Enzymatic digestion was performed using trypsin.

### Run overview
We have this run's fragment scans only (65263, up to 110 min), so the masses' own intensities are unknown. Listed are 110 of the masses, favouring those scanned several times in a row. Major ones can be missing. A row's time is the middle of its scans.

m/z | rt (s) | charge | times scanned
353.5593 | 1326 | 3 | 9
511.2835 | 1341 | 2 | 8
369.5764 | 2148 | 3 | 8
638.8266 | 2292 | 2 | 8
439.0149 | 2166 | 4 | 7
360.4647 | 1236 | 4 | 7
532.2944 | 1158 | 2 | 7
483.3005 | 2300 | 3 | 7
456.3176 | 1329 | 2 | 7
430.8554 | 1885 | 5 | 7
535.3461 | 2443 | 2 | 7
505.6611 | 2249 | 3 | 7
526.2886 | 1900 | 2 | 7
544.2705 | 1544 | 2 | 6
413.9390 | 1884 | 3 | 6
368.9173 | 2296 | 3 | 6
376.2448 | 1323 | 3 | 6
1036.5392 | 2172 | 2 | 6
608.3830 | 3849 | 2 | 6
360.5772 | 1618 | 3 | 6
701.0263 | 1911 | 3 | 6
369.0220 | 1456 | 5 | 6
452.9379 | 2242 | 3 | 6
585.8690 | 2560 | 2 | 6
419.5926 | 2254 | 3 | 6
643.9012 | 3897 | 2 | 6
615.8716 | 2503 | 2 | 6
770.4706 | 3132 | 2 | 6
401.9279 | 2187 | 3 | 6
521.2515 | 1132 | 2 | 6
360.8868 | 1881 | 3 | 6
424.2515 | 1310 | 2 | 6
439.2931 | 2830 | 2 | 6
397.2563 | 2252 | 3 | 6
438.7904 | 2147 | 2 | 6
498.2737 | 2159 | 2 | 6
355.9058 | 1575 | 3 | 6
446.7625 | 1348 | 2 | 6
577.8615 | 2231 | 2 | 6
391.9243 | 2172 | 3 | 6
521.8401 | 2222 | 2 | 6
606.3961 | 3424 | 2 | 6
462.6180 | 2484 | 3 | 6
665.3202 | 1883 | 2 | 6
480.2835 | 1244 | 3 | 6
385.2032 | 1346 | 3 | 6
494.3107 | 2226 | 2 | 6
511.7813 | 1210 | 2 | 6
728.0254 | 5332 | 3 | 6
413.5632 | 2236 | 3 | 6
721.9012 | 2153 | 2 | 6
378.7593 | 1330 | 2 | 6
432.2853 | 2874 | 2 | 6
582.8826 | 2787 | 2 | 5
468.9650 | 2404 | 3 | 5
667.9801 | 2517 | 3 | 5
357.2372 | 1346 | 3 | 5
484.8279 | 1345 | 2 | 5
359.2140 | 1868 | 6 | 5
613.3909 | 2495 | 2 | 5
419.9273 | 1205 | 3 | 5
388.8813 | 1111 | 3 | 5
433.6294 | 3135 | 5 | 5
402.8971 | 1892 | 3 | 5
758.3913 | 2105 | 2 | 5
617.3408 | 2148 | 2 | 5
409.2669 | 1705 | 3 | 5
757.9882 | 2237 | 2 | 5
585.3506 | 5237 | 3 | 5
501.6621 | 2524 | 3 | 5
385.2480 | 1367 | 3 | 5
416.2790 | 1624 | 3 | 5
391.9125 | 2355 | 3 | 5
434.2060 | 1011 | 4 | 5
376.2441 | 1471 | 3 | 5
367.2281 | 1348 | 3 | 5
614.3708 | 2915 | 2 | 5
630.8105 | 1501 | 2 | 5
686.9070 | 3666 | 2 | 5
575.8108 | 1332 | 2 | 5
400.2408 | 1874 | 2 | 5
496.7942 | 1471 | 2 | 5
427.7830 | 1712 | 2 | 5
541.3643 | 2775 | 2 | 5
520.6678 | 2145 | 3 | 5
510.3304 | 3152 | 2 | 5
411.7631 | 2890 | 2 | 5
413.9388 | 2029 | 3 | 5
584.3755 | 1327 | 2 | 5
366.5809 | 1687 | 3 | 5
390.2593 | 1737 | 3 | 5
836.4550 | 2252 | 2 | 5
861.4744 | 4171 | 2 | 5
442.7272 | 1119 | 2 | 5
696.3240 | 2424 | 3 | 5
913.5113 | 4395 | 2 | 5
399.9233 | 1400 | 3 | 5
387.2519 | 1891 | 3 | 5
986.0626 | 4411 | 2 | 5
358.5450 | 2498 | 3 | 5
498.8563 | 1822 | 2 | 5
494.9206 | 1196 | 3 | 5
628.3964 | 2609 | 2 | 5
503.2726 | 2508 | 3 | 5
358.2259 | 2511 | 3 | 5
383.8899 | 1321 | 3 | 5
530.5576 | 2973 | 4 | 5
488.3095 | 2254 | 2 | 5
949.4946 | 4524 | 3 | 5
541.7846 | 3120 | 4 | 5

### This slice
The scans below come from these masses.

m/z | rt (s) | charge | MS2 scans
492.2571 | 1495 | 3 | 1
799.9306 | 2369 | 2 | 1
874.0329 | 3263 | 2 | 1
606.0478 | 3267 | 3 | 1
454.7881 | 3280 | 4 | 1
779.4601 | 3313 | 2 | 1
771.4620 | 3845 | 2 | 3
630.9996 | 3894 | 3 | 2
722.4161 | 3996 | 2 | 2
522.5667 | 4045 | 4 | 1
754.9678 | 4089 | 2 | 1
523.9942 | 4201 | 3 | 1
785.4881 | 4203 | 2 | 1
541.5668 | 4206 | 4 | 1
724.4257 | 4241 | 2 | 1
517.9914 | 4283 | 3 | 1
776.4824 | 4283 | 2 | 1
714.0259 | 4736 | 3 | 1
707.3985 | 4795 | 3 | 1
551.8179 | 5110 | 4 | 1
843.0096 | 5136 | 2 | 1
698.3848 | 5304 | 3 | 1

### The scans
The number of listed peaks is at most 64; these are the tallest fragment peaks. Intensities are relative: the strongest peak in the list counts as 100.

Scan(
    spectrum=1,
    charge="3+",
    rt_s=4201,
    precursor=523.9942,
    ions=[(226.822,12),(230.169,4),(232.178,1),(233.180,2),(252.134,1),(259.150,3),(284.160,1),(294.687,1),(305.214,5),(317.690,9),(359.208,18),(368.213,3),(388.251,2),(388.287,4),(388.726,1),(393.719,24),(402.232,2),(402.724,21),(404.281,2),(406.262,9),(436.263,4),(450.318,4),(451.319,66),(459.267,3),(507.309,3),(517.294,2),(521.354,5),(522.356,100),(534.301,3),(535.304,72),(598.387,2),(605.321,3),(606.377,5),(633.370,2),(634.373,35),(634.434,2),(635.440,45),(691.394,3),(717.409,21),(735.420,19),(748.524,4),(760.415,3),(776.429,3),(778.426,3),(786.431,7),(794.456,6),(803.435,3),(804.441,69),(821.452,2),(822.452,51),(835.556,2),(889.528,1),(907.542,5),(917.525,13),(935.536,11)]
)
Top candidate: [TMTpro]-TEVTSILAK[TMTpro] (prob. 0.99)
Peak assignments: 305.214 intact tag, 406.262 b(1), 451.319 y(1), 507.309 a(2), 517.294 b(2)-H2O, 522.356 y(2), 535.304 b(2), 606.377 a(3), 634.373 b(3), 635.440 y(3), 717.409 b(4)-H2O, 735.420 b(4), 748.524 y(4), 794.456 a(5), 804.441 b(5)-H2O, 822.452 b(5), 835.556 y(5), 907.542 a(6), 917.525 b(6)-H2O, 935.536 b(6)

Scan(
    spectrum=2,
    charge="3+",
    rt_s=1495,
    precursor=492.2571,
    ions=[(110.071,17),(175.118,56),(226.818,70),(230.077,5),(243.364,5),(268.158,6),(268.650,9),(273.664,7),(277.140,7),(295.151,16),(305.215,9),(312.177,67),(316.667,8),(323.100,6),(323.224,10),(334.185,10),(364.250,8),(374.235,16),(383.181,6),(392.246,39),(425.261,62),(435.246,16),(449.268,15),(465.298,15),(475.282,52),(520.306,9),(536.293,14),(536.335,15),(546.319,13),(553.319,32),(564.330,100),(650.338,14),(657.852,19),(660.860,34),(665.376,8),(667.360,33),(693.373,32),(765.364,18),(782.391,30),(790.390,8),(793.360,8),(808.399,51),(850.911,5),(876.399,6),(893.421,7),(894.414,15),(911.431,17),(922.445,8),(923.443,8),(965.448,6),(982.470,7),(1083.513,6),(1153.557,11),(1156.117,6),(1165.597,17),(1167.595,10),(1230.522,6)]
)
Top candidate: [TMTpro]-STAEDNQIHR (prob. 0.99)
Peak assignments: 110.071 imm(H), 175.118 y(1), 230.077 DN internal, 268.650 y(4)-NH3(2+), 295.151 y(2)-NH3, 305.215 intact tag, 312.177 y(2), 334.185 y(5)(2+), 364.250 a(1), 383.181 y(6)-NH3(2+), 392.246 b(1), 425.261 y(3), 465.298 a(2), 475.282 b(2)-H2O, 536.293 y(4)-NH3, 536.335 a(3), 546.319 b(3)-H2O, 553.319 y(4), 564.330 b(3), 650.338 y(5)-NH3, 665.376 a(4), 667.360 y(5), 693.373 b(4), 765.364 y(6)-NH3, 782.391 y(6), 790.390 b(5)-H2O, 808.399 b(5), 893.421 y(7)-H2O, 911.431 y(7), 922.445 b(6), 923.443 b(6) iso1, 965.448 y(8)-NH3, 982.470 y(8), 1083.513 y(9)

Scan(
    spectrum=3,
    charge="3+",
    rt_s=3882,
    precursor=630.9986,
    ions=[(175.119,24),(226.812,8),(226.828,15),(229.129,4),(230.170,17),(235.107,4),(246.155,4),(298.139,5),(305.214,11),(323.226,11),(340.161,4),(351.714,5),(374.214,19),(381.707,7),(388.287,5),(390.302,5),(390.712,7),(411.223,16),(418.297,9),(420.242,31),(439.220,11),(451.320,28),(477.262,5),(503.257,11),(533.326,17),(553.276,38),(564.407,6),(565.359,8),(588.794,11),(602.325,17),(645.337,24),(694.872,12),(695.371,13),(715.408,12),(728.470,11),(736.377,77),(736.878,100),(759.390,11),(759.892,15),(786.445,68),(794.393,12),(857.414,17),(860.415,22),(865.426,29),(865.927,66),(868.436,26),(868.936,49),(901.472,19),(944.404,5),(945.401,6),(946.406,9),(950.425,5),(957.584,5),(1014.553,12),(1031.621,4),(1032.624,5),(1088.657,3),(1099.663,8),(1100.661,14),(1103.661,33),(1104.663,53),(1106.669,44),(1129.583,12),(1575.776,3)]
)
Top candidate: [TMTpro]-N[Deamidated]GERDIDALVEQAR (prob. 0.99)
Peak assignments: 175.119 y(1), 229.129 y(2)-NH3, 246.155 y(2), 305.214 intact tag, 374.214 y(3), 381.707 b(4)(2+), 420.242 b(1), 439.220 b(5)(2+), 477.262 b(2), 503.257 y(4), 553.276 b(7)(2+), 588.794 b(8)(2+), 602.325 y(5), 645.337 b(9)(2+), 694.872 b(10)(2+), 695.371 b(10)(2+) iso1, 715.408 y(6), 736.377 y(13)(2+), 736.878 y(13)(2+) iso1, 759.390 b(11)(2+), 759.892 b(11)(2+) iso1, 786.445 y(7), 901.472 y(8), 1014.553 y(9), 1129.583 y(10)

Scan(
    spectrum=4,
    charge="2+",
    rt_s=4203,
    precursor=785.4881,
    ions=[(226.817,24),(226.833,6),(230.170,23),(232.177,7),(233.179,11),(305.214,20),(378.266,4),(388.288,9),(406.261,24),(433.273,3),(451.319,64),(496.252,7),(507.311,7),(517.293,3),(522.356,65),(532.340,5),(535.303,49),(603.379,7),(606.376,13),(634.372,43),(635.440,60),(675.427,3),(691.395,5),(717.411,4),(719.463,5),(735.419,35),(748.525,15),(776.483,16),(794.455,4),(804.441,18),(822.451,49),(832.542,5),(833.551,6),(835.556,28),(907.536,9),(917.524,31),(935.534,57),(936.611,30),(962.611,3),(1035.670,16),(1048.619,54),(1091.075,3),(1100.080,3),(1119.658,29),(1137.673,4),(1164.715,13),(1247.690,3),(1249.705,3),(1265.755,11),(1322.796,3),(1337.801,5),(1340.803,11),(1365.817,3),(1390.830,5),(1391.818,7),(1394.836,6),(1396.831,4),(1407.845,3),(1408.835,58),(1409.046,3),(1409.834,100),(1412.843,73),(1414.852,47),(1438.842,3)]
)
The same neutral mass as scan 1, in a different charge state and at about the same time. Shared peaks include that scan's b(4), b(5), b(6), y(1), y(2), y(3), y(4) and y(5).
Top candidate: [TMTpro]-TEVTSILAK[TMTpro] (prob. 0.99)
Peak assignments: 305.214 intact tag, 378.266 a(1), 406.261 b(1), 451.319 y(1), 507.311 a(2), 517.293 b(2)-H2O, 522.356 y(2), 535.303 b(2), 606.376 a(3), 634.372 b(3), 635.440 y(3), 717.411 b(4)-H2O, 735.419 b(4), 748.525 y(4), 776.483 precursor-H2O(2+), 794.455 a(5), 804.441 b(5)-H2O, 822.451 b(5), 835.556 y(5), 907.536 a(6), 917.524 b(6)-H2O, 935.534 b(6), 936.611 y(6), 1035.670 y(7), 1048.619 b(7), 1119.658 b(8), 1164.715 y(8)

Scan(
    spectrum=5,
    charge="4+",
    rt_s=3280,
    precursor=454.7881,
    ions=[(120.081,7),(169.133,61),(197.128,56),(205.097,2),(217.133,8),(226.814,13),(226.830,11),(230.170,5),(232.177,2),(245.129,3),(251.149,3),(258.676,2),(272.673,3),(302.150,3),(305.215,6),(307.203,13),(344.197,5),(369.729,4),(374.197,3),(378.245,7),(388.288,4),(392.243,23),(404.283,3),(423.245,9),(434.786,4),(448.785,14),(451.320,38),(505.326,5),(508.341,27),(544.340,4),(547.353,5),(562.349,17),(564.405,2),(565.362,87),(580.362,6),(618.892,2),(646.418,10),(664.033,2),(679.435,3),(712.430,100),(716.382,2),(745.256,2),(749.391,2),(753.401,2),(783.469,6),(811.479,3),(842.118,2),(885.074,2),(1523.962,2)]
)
Top candidate: NK[TMTpro]VHIINLEK[TMTpro] (prob. 0.99)
Peak assignments: 305.215 intact tag, 392.243 b(4)(2+), 448.785 b(5)(2+), 451.320 y(1), 505.326 b(6)(2+), 547.353 b(2), 562.349 b(7)(2+), 580.362 y(2), 618.892 b(8)(2+), 646.418 b(3)

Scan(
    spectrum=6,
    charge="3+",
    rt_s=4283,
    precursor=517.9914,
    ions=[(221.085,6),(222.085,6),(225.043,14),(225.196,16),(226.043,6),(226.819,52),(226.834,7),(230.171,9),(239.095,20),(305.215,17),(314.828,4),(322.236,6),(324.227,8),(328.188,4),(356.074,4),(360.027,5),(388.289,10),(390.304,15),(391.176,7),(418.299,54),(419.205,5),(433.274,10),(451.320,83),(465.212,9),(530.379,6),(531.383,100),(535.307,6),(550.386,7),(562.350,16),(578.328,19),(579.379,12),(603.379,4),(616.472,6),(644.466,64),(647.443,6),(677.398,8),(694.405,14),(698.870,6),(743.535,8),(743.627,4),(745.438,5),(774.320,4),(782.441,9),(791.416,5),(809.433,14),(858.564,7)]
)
Top candidate: [TMTpro]-ILIVDDQK[TMTpro] (prob. 0.99)
Peak assignments: 305.215 intact tag, 328.188 IVD internal, 390.304 a(1), 418.299 b(1), 451.320 y(1), 531.383 b(2), 562.350 y(2)-NH3, 579.379 y(2), 616.472 a(3), 644.466 b(3), 694.405 y(3), 743.535 b(4), 791.416 y(4)-H2O, 809.433 y(4), 858.564 b(5)

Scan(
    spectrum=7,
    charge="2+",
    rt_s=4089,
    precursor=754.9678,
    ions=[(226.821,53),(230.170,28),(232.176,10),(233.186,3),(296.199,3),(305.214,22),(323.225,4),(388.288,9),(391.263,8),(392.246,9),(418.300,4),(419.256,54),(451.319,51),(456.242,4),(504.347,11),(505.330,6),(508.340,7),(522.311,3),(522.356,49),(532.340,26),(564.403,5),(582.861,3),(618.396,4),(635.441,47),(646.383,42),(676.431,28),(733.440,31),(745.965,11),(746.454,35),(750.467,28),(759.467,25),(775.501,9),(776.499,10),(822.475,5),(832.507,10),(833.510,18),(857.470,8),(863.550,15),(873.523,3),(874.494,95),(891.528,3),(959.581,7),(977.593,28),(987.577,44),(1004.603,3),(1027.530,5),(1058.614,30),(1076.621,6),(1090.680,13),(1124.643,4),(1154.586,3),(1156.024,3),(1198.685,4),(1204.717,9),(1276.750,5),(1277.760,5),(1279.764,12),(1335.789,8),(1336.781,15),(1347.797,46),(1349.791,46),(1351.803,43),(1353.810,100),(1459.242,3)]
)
Top candidate: [TMTpro]-NINLDIAK[TMTpro] (prob. 0.99)
Peak assignments: 305.214 intact tag, 391.263 a(1), 419.256 b(1), 451.319 y(1), 456.242 INLD internal, 504.347 a(2), 505.330 y(2)-NH3, 522.356 y(2), 532.340 b(2), 635.441 y(3), 646.383 b(3), 733.440 y(4)-NH3, 745.965 precursor-H2O(2+), 746.454 precursor-NH3(2+), 750.467 y(4), 759.467 b(4), 857.470 b(5)-NH3, 863.550 y(5), 874.494 b(5), 959.581 y(6)-H2O, 977.593 y(6), 987.577 b(6), 1058.614 b(7), 1090.680 y(7)

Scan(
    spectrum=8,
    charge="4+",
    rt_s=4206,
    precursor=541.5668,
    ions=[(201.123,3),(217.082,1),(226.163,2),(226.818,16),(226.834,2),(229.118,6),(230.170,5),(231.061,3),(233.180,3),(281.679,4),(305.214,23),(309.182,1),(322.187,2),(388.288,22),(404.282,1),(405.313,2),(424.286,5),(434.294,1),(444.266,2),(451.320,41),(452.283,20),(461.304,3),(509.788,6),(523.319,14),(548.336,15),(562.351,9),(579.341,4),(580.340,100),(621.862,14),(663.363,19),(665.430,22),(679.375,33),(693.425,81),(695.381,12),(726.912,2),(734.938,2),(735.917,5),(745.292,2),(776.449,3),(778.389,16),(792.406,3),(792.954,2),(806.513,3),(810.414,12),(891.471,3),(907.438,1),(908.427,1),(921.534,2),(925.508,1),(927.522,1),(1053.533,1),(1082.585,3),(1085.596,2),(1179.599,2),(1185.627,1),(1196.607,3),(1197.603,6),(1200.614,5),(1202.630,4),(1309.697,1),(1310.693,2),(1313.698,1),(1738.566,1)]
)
Top candidate: [TMTpro]-FAGLIDK[TMTpro]DDEK[TMTpro] (prob. 0.99)
Peak assignments: 201.123 ID-CO internal, 226.163 y(1)(2+), 229.118 ID internal, 231.061 DD internal, 281.679 y(2)-H2O(2+), 305.214 intact tag, 424.286 a(1), 434.294 y(1)-NH3, 451.320 y(1), 452.283 b(1), 523.319 b(2), 548.336 DK[TMTpro] internal, 562.351 y(2)-H2O, 580.340 b(3), 621.862 y(5)(2+), 663.363 DK[TMTpro]D internal, 665.430 a(4), 679.375 y(6)(2+), 693.425 b(4), 695.381 y(3), 726.912 y(7)-H2O(2+), 734.938 b(8)(2+), 735.917 y(7)(2+), 776.449 IDK[TMTpro]D internal, 778.389 DK[TMTpro]DD internal, 792.406 y(4)-H2O, 806.513 b(5), 810.414 y(4), 921.534 b(6)

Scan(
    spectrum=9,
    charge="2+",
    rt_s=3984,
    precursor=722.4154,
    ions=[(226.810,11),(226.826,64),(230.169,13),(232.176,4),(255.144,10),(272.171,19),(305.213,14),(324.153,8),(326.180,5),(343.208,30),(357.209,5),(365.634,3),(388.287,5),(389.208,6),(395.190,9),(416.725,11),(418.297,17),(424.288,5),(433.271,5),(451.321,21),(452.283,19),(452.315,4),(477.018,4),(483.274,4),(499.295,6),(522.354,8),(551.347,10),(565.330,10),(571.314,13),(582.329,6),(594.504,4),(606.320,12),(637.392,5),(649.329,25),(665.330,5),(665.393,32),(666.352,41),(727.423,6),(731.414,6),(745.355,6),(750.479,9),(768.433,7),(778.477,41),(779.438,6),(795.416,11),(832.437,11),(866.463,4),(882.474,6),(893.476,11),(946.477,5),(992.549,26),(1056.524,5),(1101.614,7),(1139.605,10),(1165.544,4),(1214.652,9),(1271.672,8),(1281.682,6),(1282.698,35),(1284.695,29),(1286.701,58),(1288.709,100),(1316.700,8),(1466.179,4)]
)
Top candidate: [TMTpro]-FVNLPPEAPR (prob. 0.99)
Peak assignments: 255.144 y(2)-NH3, 272.171 y(2), 305.213 intact tag, 324.153 PPE internal, 326.180 y(3)-NH3, 343.208 y(3), 395.190 PPEA internal, 424.288 a(1), 452.283 b(1), 551.347 b(2), 637.392 a(3), 649.329 y(6)-NH3, 665.393 b(3), 666.352 y(6), 750.479 a(4), 778.477 b(4), 779.438 y(7), 893.476 y(8), 992.549 y(9), 1101.614 b(7)

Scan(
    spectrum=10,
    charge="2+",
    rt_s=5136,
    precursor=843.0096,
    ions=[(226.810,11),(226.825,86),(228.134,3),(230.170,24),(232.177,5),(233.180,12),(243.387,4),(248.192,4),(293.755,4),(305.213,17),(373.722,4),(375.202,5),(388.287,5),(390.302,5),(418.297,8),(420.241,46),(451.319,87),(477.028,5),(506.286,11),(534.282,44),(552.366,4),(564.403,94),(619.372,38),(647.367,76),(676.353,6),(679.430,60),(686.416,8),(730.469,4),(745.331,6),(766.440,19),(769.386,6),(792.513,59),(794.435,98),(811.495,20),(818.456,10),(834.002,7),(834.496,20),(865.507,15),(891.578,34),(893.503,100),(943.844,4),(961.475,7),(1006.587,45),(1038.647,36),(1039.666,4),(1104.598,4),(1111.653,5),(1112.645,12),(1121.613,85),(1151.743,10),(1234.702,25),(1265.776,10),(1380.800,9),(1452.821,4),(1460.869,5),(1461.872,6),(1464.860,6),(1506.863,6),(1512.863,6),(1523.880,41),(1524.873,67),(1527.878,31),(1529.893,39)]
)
Top candidate: [TMTpro]-DNIFVIDIK[TMTpro] (prob. 0.99)
Peak assignments: 228.134 NI internal, 305.213 intact tag, 375.202 NIF internal, 420.241 b(1), 451.319 y(1), 506.286 a(2), 534.282 b(2), 564.403 y(2), 619.372 a(3), 647.367 b(3), 679.430 y(3), 766.440 a(4), 792.513 y(4), 794.435 b(4), 834.002 precursor-H2O(2+), 834.496 precursor-NH3(2+), 865.507 a(5), 891.578 y(5), 893.503 b(5), 1006.587 b(6), 1038.647 y(6), 1121.613 b(7), 1151.743 y(7), 1234.702 b(8), 1265.776 y(8)

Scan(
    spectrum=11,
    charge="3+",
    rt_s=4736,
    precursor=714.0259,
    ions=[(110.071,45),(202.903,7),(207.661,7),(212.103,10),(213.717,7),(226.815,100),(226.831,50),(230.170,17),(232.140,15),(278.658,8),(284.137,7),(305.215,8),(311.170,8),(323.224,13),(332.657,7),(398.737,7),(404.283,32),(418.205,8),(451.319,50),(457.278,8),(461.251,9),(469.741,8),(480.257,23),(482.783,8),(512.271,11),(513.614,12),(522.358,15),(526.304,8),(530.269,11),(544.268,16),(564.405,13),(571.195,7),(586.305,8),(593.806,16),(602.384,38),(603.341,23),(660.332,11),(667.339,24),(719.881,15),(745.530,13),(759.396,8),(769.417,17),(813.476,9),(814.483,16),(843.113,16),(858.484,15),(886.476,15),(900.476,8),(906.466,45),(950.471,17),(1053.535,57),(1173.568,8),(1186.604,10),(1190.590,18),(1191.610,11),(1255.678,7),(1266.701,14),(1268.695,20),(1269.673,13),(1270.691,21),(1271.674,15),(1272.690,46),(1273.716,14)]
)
Top candidate: [TMTpro]-SM[Oxidation]QPWHFFVIEGEGR (prob. 0.99)
Peak assignments: 110.071 imm(H), 232.140 y(2), 305.215 intact tag, 418.205 y(4), 544.268 b(6)(2+), 603.341 b(3)-CH4SO, 660.332 y(6), 667.339 b(3), 759.396 y(7), 886.476 b(5)-CH4SO, 906.466 y(8), 950.471 b(5), 1053.535 y(9), 1173.568 y(10)-NH3, 1190.590 y(10)

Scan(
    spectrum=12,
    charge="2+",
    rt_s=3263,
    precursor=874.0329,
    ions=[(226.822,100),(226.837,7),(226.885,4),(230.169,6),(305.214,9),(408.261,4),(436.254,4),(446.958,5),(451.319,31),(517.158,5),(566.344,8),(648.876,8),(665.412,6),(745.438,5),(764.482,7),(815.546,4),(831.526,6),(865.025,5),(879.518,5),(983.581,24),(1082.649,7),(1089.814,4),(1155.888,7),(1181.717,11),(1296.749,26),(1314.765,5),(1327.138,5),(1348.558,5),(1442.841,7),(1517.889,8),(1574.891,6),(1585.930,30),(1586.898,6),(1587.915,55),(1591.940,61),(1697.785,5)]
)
Top candidate: [TMTpro]-MK[TMTpro]DVVDK[TMTpro] (prob. 0.99)
Peak assignments: 305.214 intact tag, 408.261 a(1), 436.254 b(1), 451.319 y(1), 566.344 y(2), 648.876 b(6)(2+), 665.412 y(3), 764.482 y(4), 865.025 precursor-H2O(2+), 983.581 b(3), 1082.649 b(4), 1181.717 b(5), 1296.749 b(6)

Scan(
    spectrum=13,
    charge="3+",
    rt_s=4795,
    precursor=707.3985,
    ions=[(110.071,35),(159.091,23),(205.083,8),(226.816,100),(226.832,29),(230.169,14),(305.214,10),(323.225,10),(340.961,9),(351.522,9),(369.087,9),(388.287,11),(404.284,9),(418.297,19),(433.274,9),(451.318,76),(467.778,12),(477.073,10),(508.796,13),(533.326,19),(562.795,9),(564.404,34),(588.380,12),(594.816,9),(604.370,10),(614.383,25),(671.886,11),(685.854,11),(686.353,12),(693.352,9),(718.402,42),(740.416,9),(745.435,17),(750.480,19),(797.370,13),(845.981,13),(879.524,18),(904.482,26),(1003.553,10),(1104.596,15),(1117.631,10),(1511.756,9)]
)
Top candidate: [TMTpro]-IDGQWVTHQ[Deamidated]WLK[TMTpro] (prob. 0.99)
Peak assignments: 110.071 imm(H), 159.091 imm(W), 305.214 intact tag, 418.297 b(1), 451.318 y(1), 508.796 y(5)(2+), 533.326 b(2), 564.404 y(2), 685.854 b(9)(2+), 686.353 b(9)(2+) iso1, 718.402 b(4), 750.480 y(3), 879.524 y(4), 904.482 b(5), 1003.553 b(6), 1104.596 b(7), 1117.631 y(6)

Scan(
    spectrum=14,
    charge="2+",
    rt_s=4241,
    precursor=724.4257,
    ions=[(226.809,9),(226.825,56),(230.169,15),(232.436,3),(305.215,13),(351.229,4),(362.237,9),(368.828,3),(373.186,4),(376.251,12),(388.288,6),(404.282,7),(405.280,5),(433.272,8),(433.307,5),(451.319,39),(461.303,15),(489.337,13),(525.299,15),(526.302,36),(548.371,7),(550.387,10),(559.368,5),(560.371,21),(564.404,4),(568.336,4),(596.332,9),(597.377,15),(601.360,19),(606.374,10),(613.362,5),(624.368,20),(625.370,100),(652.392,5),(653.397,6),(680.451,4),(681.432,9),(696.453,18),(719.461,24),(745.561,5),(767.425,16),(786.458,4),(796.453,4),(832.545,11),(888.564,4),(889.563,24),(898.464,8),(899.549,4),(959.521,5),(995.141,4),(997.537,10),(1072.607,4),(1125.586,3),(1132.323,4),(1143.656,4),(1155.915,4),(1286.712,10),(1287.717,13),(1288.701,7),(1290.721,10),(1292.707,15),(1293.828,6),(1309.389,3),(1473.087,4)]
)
Top candidate: [TMTpro]-AIYDMVK[TMTpro] (prob. 0.99)
Peak assignments: 305.215 intact tag, 376.251 b(1), 433.307 y(1)-H2O, 451.319 y(1), 489.337 b(2), 550.387 y(2), 652.392 b(3), 681.432 y(3), 767.425 b(4), 796.453 y(4), 898.464 b(5), 959.521 y(5), 997.537 b(6), 1072.607 y(6)

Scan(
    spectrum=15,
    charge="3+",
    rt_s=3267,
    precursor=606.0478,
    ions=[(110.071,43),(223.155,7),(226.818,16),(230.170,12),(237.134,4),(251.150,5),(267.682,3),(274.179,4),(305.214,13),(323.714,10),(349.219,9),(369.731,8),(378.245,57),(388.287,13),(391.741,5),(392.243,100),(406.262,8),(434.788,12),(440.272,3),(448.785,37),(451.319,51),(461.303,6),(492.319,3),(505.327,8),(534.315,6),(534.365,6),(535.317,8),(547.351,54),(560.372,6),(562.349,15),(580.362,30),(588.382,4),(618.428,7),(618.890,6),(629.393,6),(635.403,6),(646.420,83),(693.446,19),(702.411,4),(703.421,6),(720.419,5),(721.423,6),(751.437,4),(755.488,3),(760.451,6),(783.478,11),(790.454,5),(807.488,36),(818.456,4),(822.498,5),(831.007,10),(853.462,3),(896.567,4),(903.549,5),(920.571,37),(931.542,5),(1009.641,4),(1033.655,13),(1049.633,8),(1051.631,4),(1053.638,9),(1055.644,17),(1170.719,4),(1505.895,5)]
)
Same neutral mass as scan 5, at another charge and at about the same time. Shared peaks include scan 5's b(3), b(4)(2+), b(5)(2+), b(6)(2+), b(7)(2+), b(8)(2+), y(1) and y(2).
Top candidate: NK[TMTpro]VHIINLEK[TMTpro] (prob. 0.99)
Peak assignments: 110.071 imm(H), 223.155 HI-CO internal, 237.134 VH internal, 251.150 HI internal, 274.179 b(2)(2+), 305.214 intact tag, 323.714 b(3)(2+), 392.243 b(4)(2+), 440.272 b(5)-NH3(2+), 448.785 b(5)(2+), 451.319 y(1), 505.327 b(6)(2+), 547.351 b(2), 562.349 b(7)(2+), 580.362 y(2), 618.428 a(3), 618.890 b(8)(2+), 629.393 b(3)-NH3, 646.420 b(3), 693.446 y(3), 755.488 a(4), 783.478 b(4), 790.454 y(4)-NH3, 807.488 y(4), 896.567 b(5), 903.549 y(5)-NH3, 920.571 y(5), 1009.641 b(6), 1033.655 y(6), 1170.719 y(7)

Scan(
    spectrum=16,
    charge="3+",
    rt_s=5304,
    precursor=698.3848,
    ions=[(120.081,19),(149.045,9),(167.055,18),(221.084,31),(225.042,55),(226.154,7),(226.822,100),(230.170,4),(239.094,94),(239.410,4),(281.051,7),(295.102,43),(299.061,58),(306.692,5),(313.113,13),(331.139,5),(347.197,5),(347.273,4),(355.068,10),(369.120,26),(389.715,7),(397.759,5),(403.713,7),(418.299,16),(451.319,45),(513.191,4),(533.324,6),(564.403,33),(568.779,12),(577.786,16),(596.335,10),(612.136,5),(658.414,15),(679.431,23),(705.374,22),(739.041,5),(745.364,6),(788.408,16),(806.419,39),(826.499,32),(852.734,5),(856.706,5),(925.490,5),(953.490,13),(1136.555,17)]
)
Top candidate: [TMTpro]-IN[Deamidated]GDTFNSIFDIK[TMTpro] (prob. 0.99)
Peak assignments: 120.081 imm(F), 418.299 b(1), 451.319 y(1), 533.324 b(2), 564.403 y(2), 679.431 y(3), 705.374 b(4), 788.408 b(5)-H2O, 806.419 b(5), 826.499 y(4), 925.490 a(6), 953.490 b(6), 1136.555 b(8)-H2O

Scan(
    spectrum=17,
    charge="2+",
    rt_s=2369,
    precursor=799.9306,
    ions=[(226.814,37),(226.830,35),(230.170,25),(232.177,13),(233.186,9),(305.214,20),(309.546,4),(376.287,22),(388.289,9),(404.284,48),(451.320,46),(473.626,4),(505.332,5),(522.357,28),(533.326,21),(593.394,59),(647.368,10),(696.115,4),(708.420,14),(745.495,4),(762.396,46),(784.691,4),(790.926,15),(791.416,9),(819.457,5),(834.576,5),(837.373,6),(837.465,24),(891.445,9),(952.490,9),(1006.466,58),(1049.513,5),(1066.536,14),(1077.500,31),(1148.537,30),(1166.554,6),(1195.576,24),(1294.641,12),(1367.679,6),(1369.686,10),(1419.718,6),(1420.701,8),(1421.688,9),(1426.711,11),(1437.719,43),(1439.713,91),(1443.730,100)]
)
Top candidate: [TMTpro]-VENDEDAAK[TMTpro] (prob. 0.99)
Peak assignments: 305.214 intact tag, 376.287 a(1), 404.284 b(1), 451.320 y(1), 505.332 a(2), 522.357 y(2), 533.326 b(2), 593.394 y(3), 647.368 b(3), 708.420 y(4), 762.396 b(4), 790.926 precursor-H2O(2+), 791.416 precursor-NH3(2+), 819.457 y(5)-H2O, 837.465 y(5), 891.445 b(5), 952.490 y(6), 1006.466 b(6), 1049.513 y(7)-NH3, 1066.536 y(7), 1077.500 b(7), 1148.537 b(8), 1195.576 y(8)

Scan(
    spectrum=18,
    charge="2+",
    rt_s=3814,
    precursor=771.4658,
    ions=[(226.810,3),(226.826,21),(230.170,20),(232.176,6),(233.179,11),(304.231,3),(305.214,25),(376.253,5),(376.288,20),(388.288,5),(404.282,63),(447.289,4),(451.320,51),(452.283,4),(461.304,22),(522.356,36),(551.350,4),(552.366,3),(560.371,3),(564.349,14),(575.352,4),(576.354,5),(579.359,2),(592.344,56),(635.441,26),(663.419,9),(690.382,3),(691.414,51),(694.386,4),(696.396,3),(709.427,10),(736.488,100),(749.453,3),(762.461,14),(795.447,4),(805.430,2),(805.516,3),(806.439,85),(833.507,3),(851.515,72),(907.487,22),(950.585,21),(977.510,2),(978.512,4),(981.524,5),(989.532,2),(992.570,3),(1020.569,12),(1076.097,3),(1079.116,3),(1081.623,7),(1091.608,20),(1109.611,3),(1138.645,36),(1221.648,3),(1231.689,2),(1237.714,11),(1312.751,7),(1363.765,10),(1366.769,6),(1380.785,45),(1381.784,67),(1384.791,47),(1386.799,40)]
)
Top candidate: [TMTpro]-VGMVN[Deamidated]TLAK[TMTpro] (prob. 0.99)
Peak assignments: 305.214 intact tag, 376.288 a(1), 404.282 b(1), 451.320 y(1), 461.304 b(2), 522.356 y(2), 564.349 a(3), 592.344 b(3), 635.441 y(3), 663.419 a(4), 691.414 b(4), 736.488 y(4), 762.461 precursor-H2O(2+), 806.439 b(5), 833.507 y(5)-H2O, 851.515 y(5), 907.487 b(6), 950.585 y(6), 992.570 a(7), 1020.569 b(7), 1081.623 y(7), 1091.608 b(8), 1138.645 y(8)

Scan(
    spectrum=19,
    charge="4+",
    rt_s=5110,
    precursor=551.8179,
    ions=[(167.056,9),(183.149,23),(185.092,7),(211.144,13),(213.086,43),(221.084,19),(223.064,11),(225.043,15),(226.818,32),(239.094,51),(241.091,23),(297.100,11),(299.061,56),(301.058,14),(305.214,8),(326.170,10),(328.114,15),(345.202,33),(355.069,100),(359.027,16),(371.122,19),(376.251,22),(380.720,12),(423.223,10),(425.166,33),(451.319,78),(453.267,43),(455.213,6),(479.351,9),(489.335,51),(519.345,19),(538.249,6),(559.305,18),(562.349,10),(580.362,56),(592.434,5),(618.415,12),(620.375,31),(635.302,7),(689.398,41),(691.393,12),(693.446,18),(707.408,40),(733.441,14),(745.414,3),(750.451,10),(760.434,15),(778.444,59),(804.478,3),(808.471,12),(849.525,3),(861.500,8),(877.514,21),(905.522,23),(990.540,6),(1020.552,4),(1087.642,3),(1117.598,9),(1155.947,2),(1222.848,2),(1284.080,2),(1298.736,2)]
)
Top candidate: [TMTpro]-ALMSAVPIPDPDLEK[TMTpro] (prob. 0.99)
Peak assignments: 183.149 PI-CO internal, 185.092 PD-CO internal, 211.144 PI internal, 213.086 PD internal, 305.214 intact tag, 326.170 IPD internal, 328.114 DPD internal, 376.251 b(1), 423.223 PIPD internal, 425.166 PDPD internal, 451.319 y(1), 453.267 y(5)(2+), 455.213 PDLE internal, 489.335 b(2), 538.249 PDPDL internal, 559.305 y(7)(2+), 562.349 y(2)-H2O, 580.362 y(2), 620.375 b(3), 635.302 PIPDPD internal, 689.398 b(4)-H2O, 693.446 y(3), 707.408 b(4), 750.451 a(5), 760.434 b(5)-H2O, 778.444 b(5), 808.471 y(4), 877.514 b(6), 905.522 y(5), 1020.552 y(6), 1087.642 b(8), 1117.598 y(7)

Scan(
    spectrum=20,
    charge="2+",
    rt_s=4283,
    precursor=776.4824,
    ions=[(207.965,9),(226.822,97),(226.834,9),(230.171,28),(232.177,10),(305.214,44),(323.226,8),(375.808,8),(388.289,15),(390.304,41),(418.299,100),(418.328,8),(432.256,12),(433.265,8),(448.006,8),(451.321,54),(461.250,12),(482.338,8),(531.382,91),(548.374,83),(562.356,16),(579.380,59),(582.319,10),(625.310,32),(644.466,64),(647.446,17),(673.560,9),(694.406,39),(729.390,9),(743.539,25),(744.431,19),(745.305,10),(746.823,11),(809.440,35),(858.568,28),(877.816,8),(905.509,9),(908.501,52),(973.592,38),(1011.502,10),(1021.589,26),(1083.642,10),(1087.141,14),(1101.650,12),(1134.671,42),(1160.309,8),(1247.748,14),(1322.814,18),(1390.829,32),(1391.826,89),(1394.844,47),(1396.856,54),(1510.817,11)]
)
Same neutral mass as scan 6, in a different charge state and at about the same time. Recurring here: scan 6's b(2), b(3), b(4), b(5), y(1), y(2), y(3) and y(4).
Top candidate: [TMTpro]-ILIVDDQK[TMTpro] (prob. 0.99)
Peak assignments: 305.214 intact tag, 390.304 a(1), 418.299 b(1), 451.321 y(1), 531.382 b(2), 562.356 y(2)-NH3, 579.380 y(2), 644.466 b(3), 694.406 y(3), 743.539 b(4), 809.440 y(4), 858.568 b(5), 908.501 y(5), 973.592 b(6), 1021.589 y(6), 1083.642 b(7)-H2O, 1101.650 b(7), 1134.671 y(7)

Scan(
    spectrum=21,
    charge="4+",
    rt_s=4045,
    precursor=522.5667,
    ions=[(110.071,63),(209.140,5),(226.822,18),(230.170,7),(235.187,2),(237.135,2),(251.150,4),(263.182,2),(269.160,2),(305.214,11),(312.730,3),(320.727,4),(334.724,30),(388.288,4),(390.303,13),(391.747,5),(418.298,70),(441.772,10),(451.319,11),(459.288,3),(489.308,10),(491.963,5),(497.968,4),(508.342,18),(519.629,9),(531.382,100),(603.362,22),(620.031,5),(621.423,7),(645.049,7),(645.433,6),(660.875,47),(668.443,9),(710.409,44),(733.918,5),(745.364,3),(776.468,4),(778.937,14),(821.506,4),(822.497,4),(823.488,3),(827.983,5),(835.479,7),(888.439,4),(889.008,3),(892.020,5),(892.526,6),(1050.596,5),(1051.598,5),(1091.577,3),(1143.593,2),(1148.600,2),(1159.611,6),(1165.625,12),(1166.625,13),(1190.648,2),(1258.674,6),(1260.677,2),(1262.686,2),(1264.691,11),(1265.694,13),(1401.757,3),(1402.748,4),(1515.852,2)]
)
Top candidate: [TMTpro]-IIHVDIDRAELGK[TMTpro] (prob. 0.99)
Peak assignments: 110.071 imm(H), 209.140 HV-CO internal, 237.135 HV internal, 251.150 IH internal, 305.214 intact tag, 334.724 b(3)(2+), 390.303 a(1), 418.298 b(1), 441.772 b(5)(2+), 451.319 y(1), 489.308 y(6)(2+), 508.342 y(2), 519.629 y(11)(3+), 531.382 b(2), 603.362 y(8)(2+), 621.423 y(3), 660.875 y(9)(2+), 668.443 b(3), 710.409 y(10)(2+), 733.918 b(10)(2+), 778.937 y(11)(2+), 821.506 y(5), 835.479 y(12)(2+)

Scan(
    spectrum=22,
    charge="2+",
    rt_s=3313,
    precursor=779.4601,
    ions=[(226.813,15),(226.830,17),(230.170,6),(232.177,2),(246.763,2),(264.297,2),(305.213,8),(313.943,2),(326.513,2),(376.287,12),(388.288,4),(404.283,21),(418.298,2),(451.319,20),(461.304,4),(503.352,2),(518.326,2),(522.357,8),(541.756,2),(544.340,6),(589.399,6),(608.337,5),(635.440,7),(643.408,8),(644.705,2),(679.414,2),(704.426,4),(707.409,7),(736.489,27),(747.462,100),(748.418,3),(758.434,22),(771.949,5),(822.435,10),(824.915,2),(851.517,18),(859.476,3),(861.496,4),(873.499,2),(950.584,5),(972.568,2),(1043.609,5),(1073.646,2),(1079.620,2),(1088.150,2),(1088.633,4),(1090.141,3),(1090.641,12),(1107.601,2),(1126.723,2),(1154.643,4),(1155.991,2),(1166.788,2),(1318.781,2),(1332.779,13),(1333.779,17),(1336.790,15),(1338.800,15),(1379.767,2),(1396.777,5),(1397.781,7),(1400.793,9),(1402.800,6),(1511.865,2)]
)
Against scan 18, the neutral mass is about 15.99 Da heavier. Recurring here: scan 18's b(1), b(2), y(1), y(2), y(3), y(4), y(5) and y(6). Moved by the same mass: scan 18's b(3) to 608.337, b(4) to 707.409, b(5) to 822.435, b(8) to 1107.601, y(8) to 1154.643.
Top candidate: [TMTpro]-VGM[Oxidation]VN[Deamidated]TLAK[TMTpro] (prob. 0.99)
Peak assignments: 305.213 intact tag, 376.287 a(1), 404.283 b(1), 451.319 y(1), 461.304 b(2), 522.357 y(2), 544.340 b(3)-CH4SO, 608.337 b(3), 635.440 y(3), 643.408 b(4)-CH4SO, 679.414 a(4), 707.409 b(4), 736.489 y(4), 747.462 precursor-CH4SO(2+), 758.434 b(5)-CH4SO, 822.435 b(5), 851.517 y(5), 950.584 y(6), 972.568 b(7)-CH4SO, 1043.609 b(8)-CH4SO, 1090.641 y(8)-CH4SO, 1107.601 b(8), 1154.643 y(8)

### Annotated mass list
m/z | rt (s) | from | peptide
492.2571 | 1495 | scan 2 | [TMTpro]-STAEDNQIHR
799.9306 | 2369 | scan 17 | [TMTpro]-VENDEDAAK[TMTpro]
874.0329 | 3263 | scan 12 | [TMTpro]-MK[TMTpro]DVVDK[TMTpro]
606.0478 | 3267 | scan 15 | NK[TMTpro]VHIINLEK[TMTpro]
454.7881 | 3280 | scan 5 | NK[TMTpro]VHIINLEK[TMTpro]
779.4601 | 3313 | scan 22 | [TMTpro]-VGM[Oxidation]VN[Deamidated]TLAK[TMTpro]
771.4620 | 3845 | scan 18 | [TMTpro]-VGMVN[Deamidated]TLAK[TMTpro]
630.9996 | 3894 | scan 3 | [TMTpro]-N[Deamidated]GERDIDALVEQAR
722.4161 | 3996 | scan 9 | [TMTpro]-FVNLPPEAPR
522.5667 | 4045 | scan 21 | [TMTpro]-IIHVDIDRAELGK[TMTpro]
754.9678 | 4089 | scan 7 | [TMTpro]-NINLDIAK[TMTpro]
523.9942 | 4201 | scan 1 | [TMTpro]-TEVTSILAK[TMTpro]
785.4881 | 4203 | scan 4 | [TMTpro]-TEVTSILAK[TMTpro]
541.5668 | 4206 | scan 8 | [TMTpro]-FAGLIDK[TMTpro]DDEK[TMTpro]
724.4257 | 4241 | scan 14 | [TMTpro]-AIYDMVK[TMTpro]
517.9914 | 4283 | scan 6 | [TMTpro]-ILIVDDQK[TMTpro]
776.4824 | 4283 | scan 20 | [TMTpro]-ILIVDDQK[TMTpro]
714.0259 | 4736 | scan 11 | [TMTpro]-SM[Oxidation]QPWHFFVIEGEGR
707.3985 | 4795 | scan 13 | [TMTpro]-IDGQWVTHQ[Deamidated]WLK[TMTpro]
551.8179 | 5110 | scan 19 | [TMTpro]-ALMSAVPIPDPDLEK[TMTpro]
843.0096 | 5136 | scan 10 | [TMTpro]-DNIFVIDIK[TMTpro]
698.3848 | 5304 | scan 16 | [TMTpro]-IN[Deamidated]GDTFNSIFDIK[TMTpro]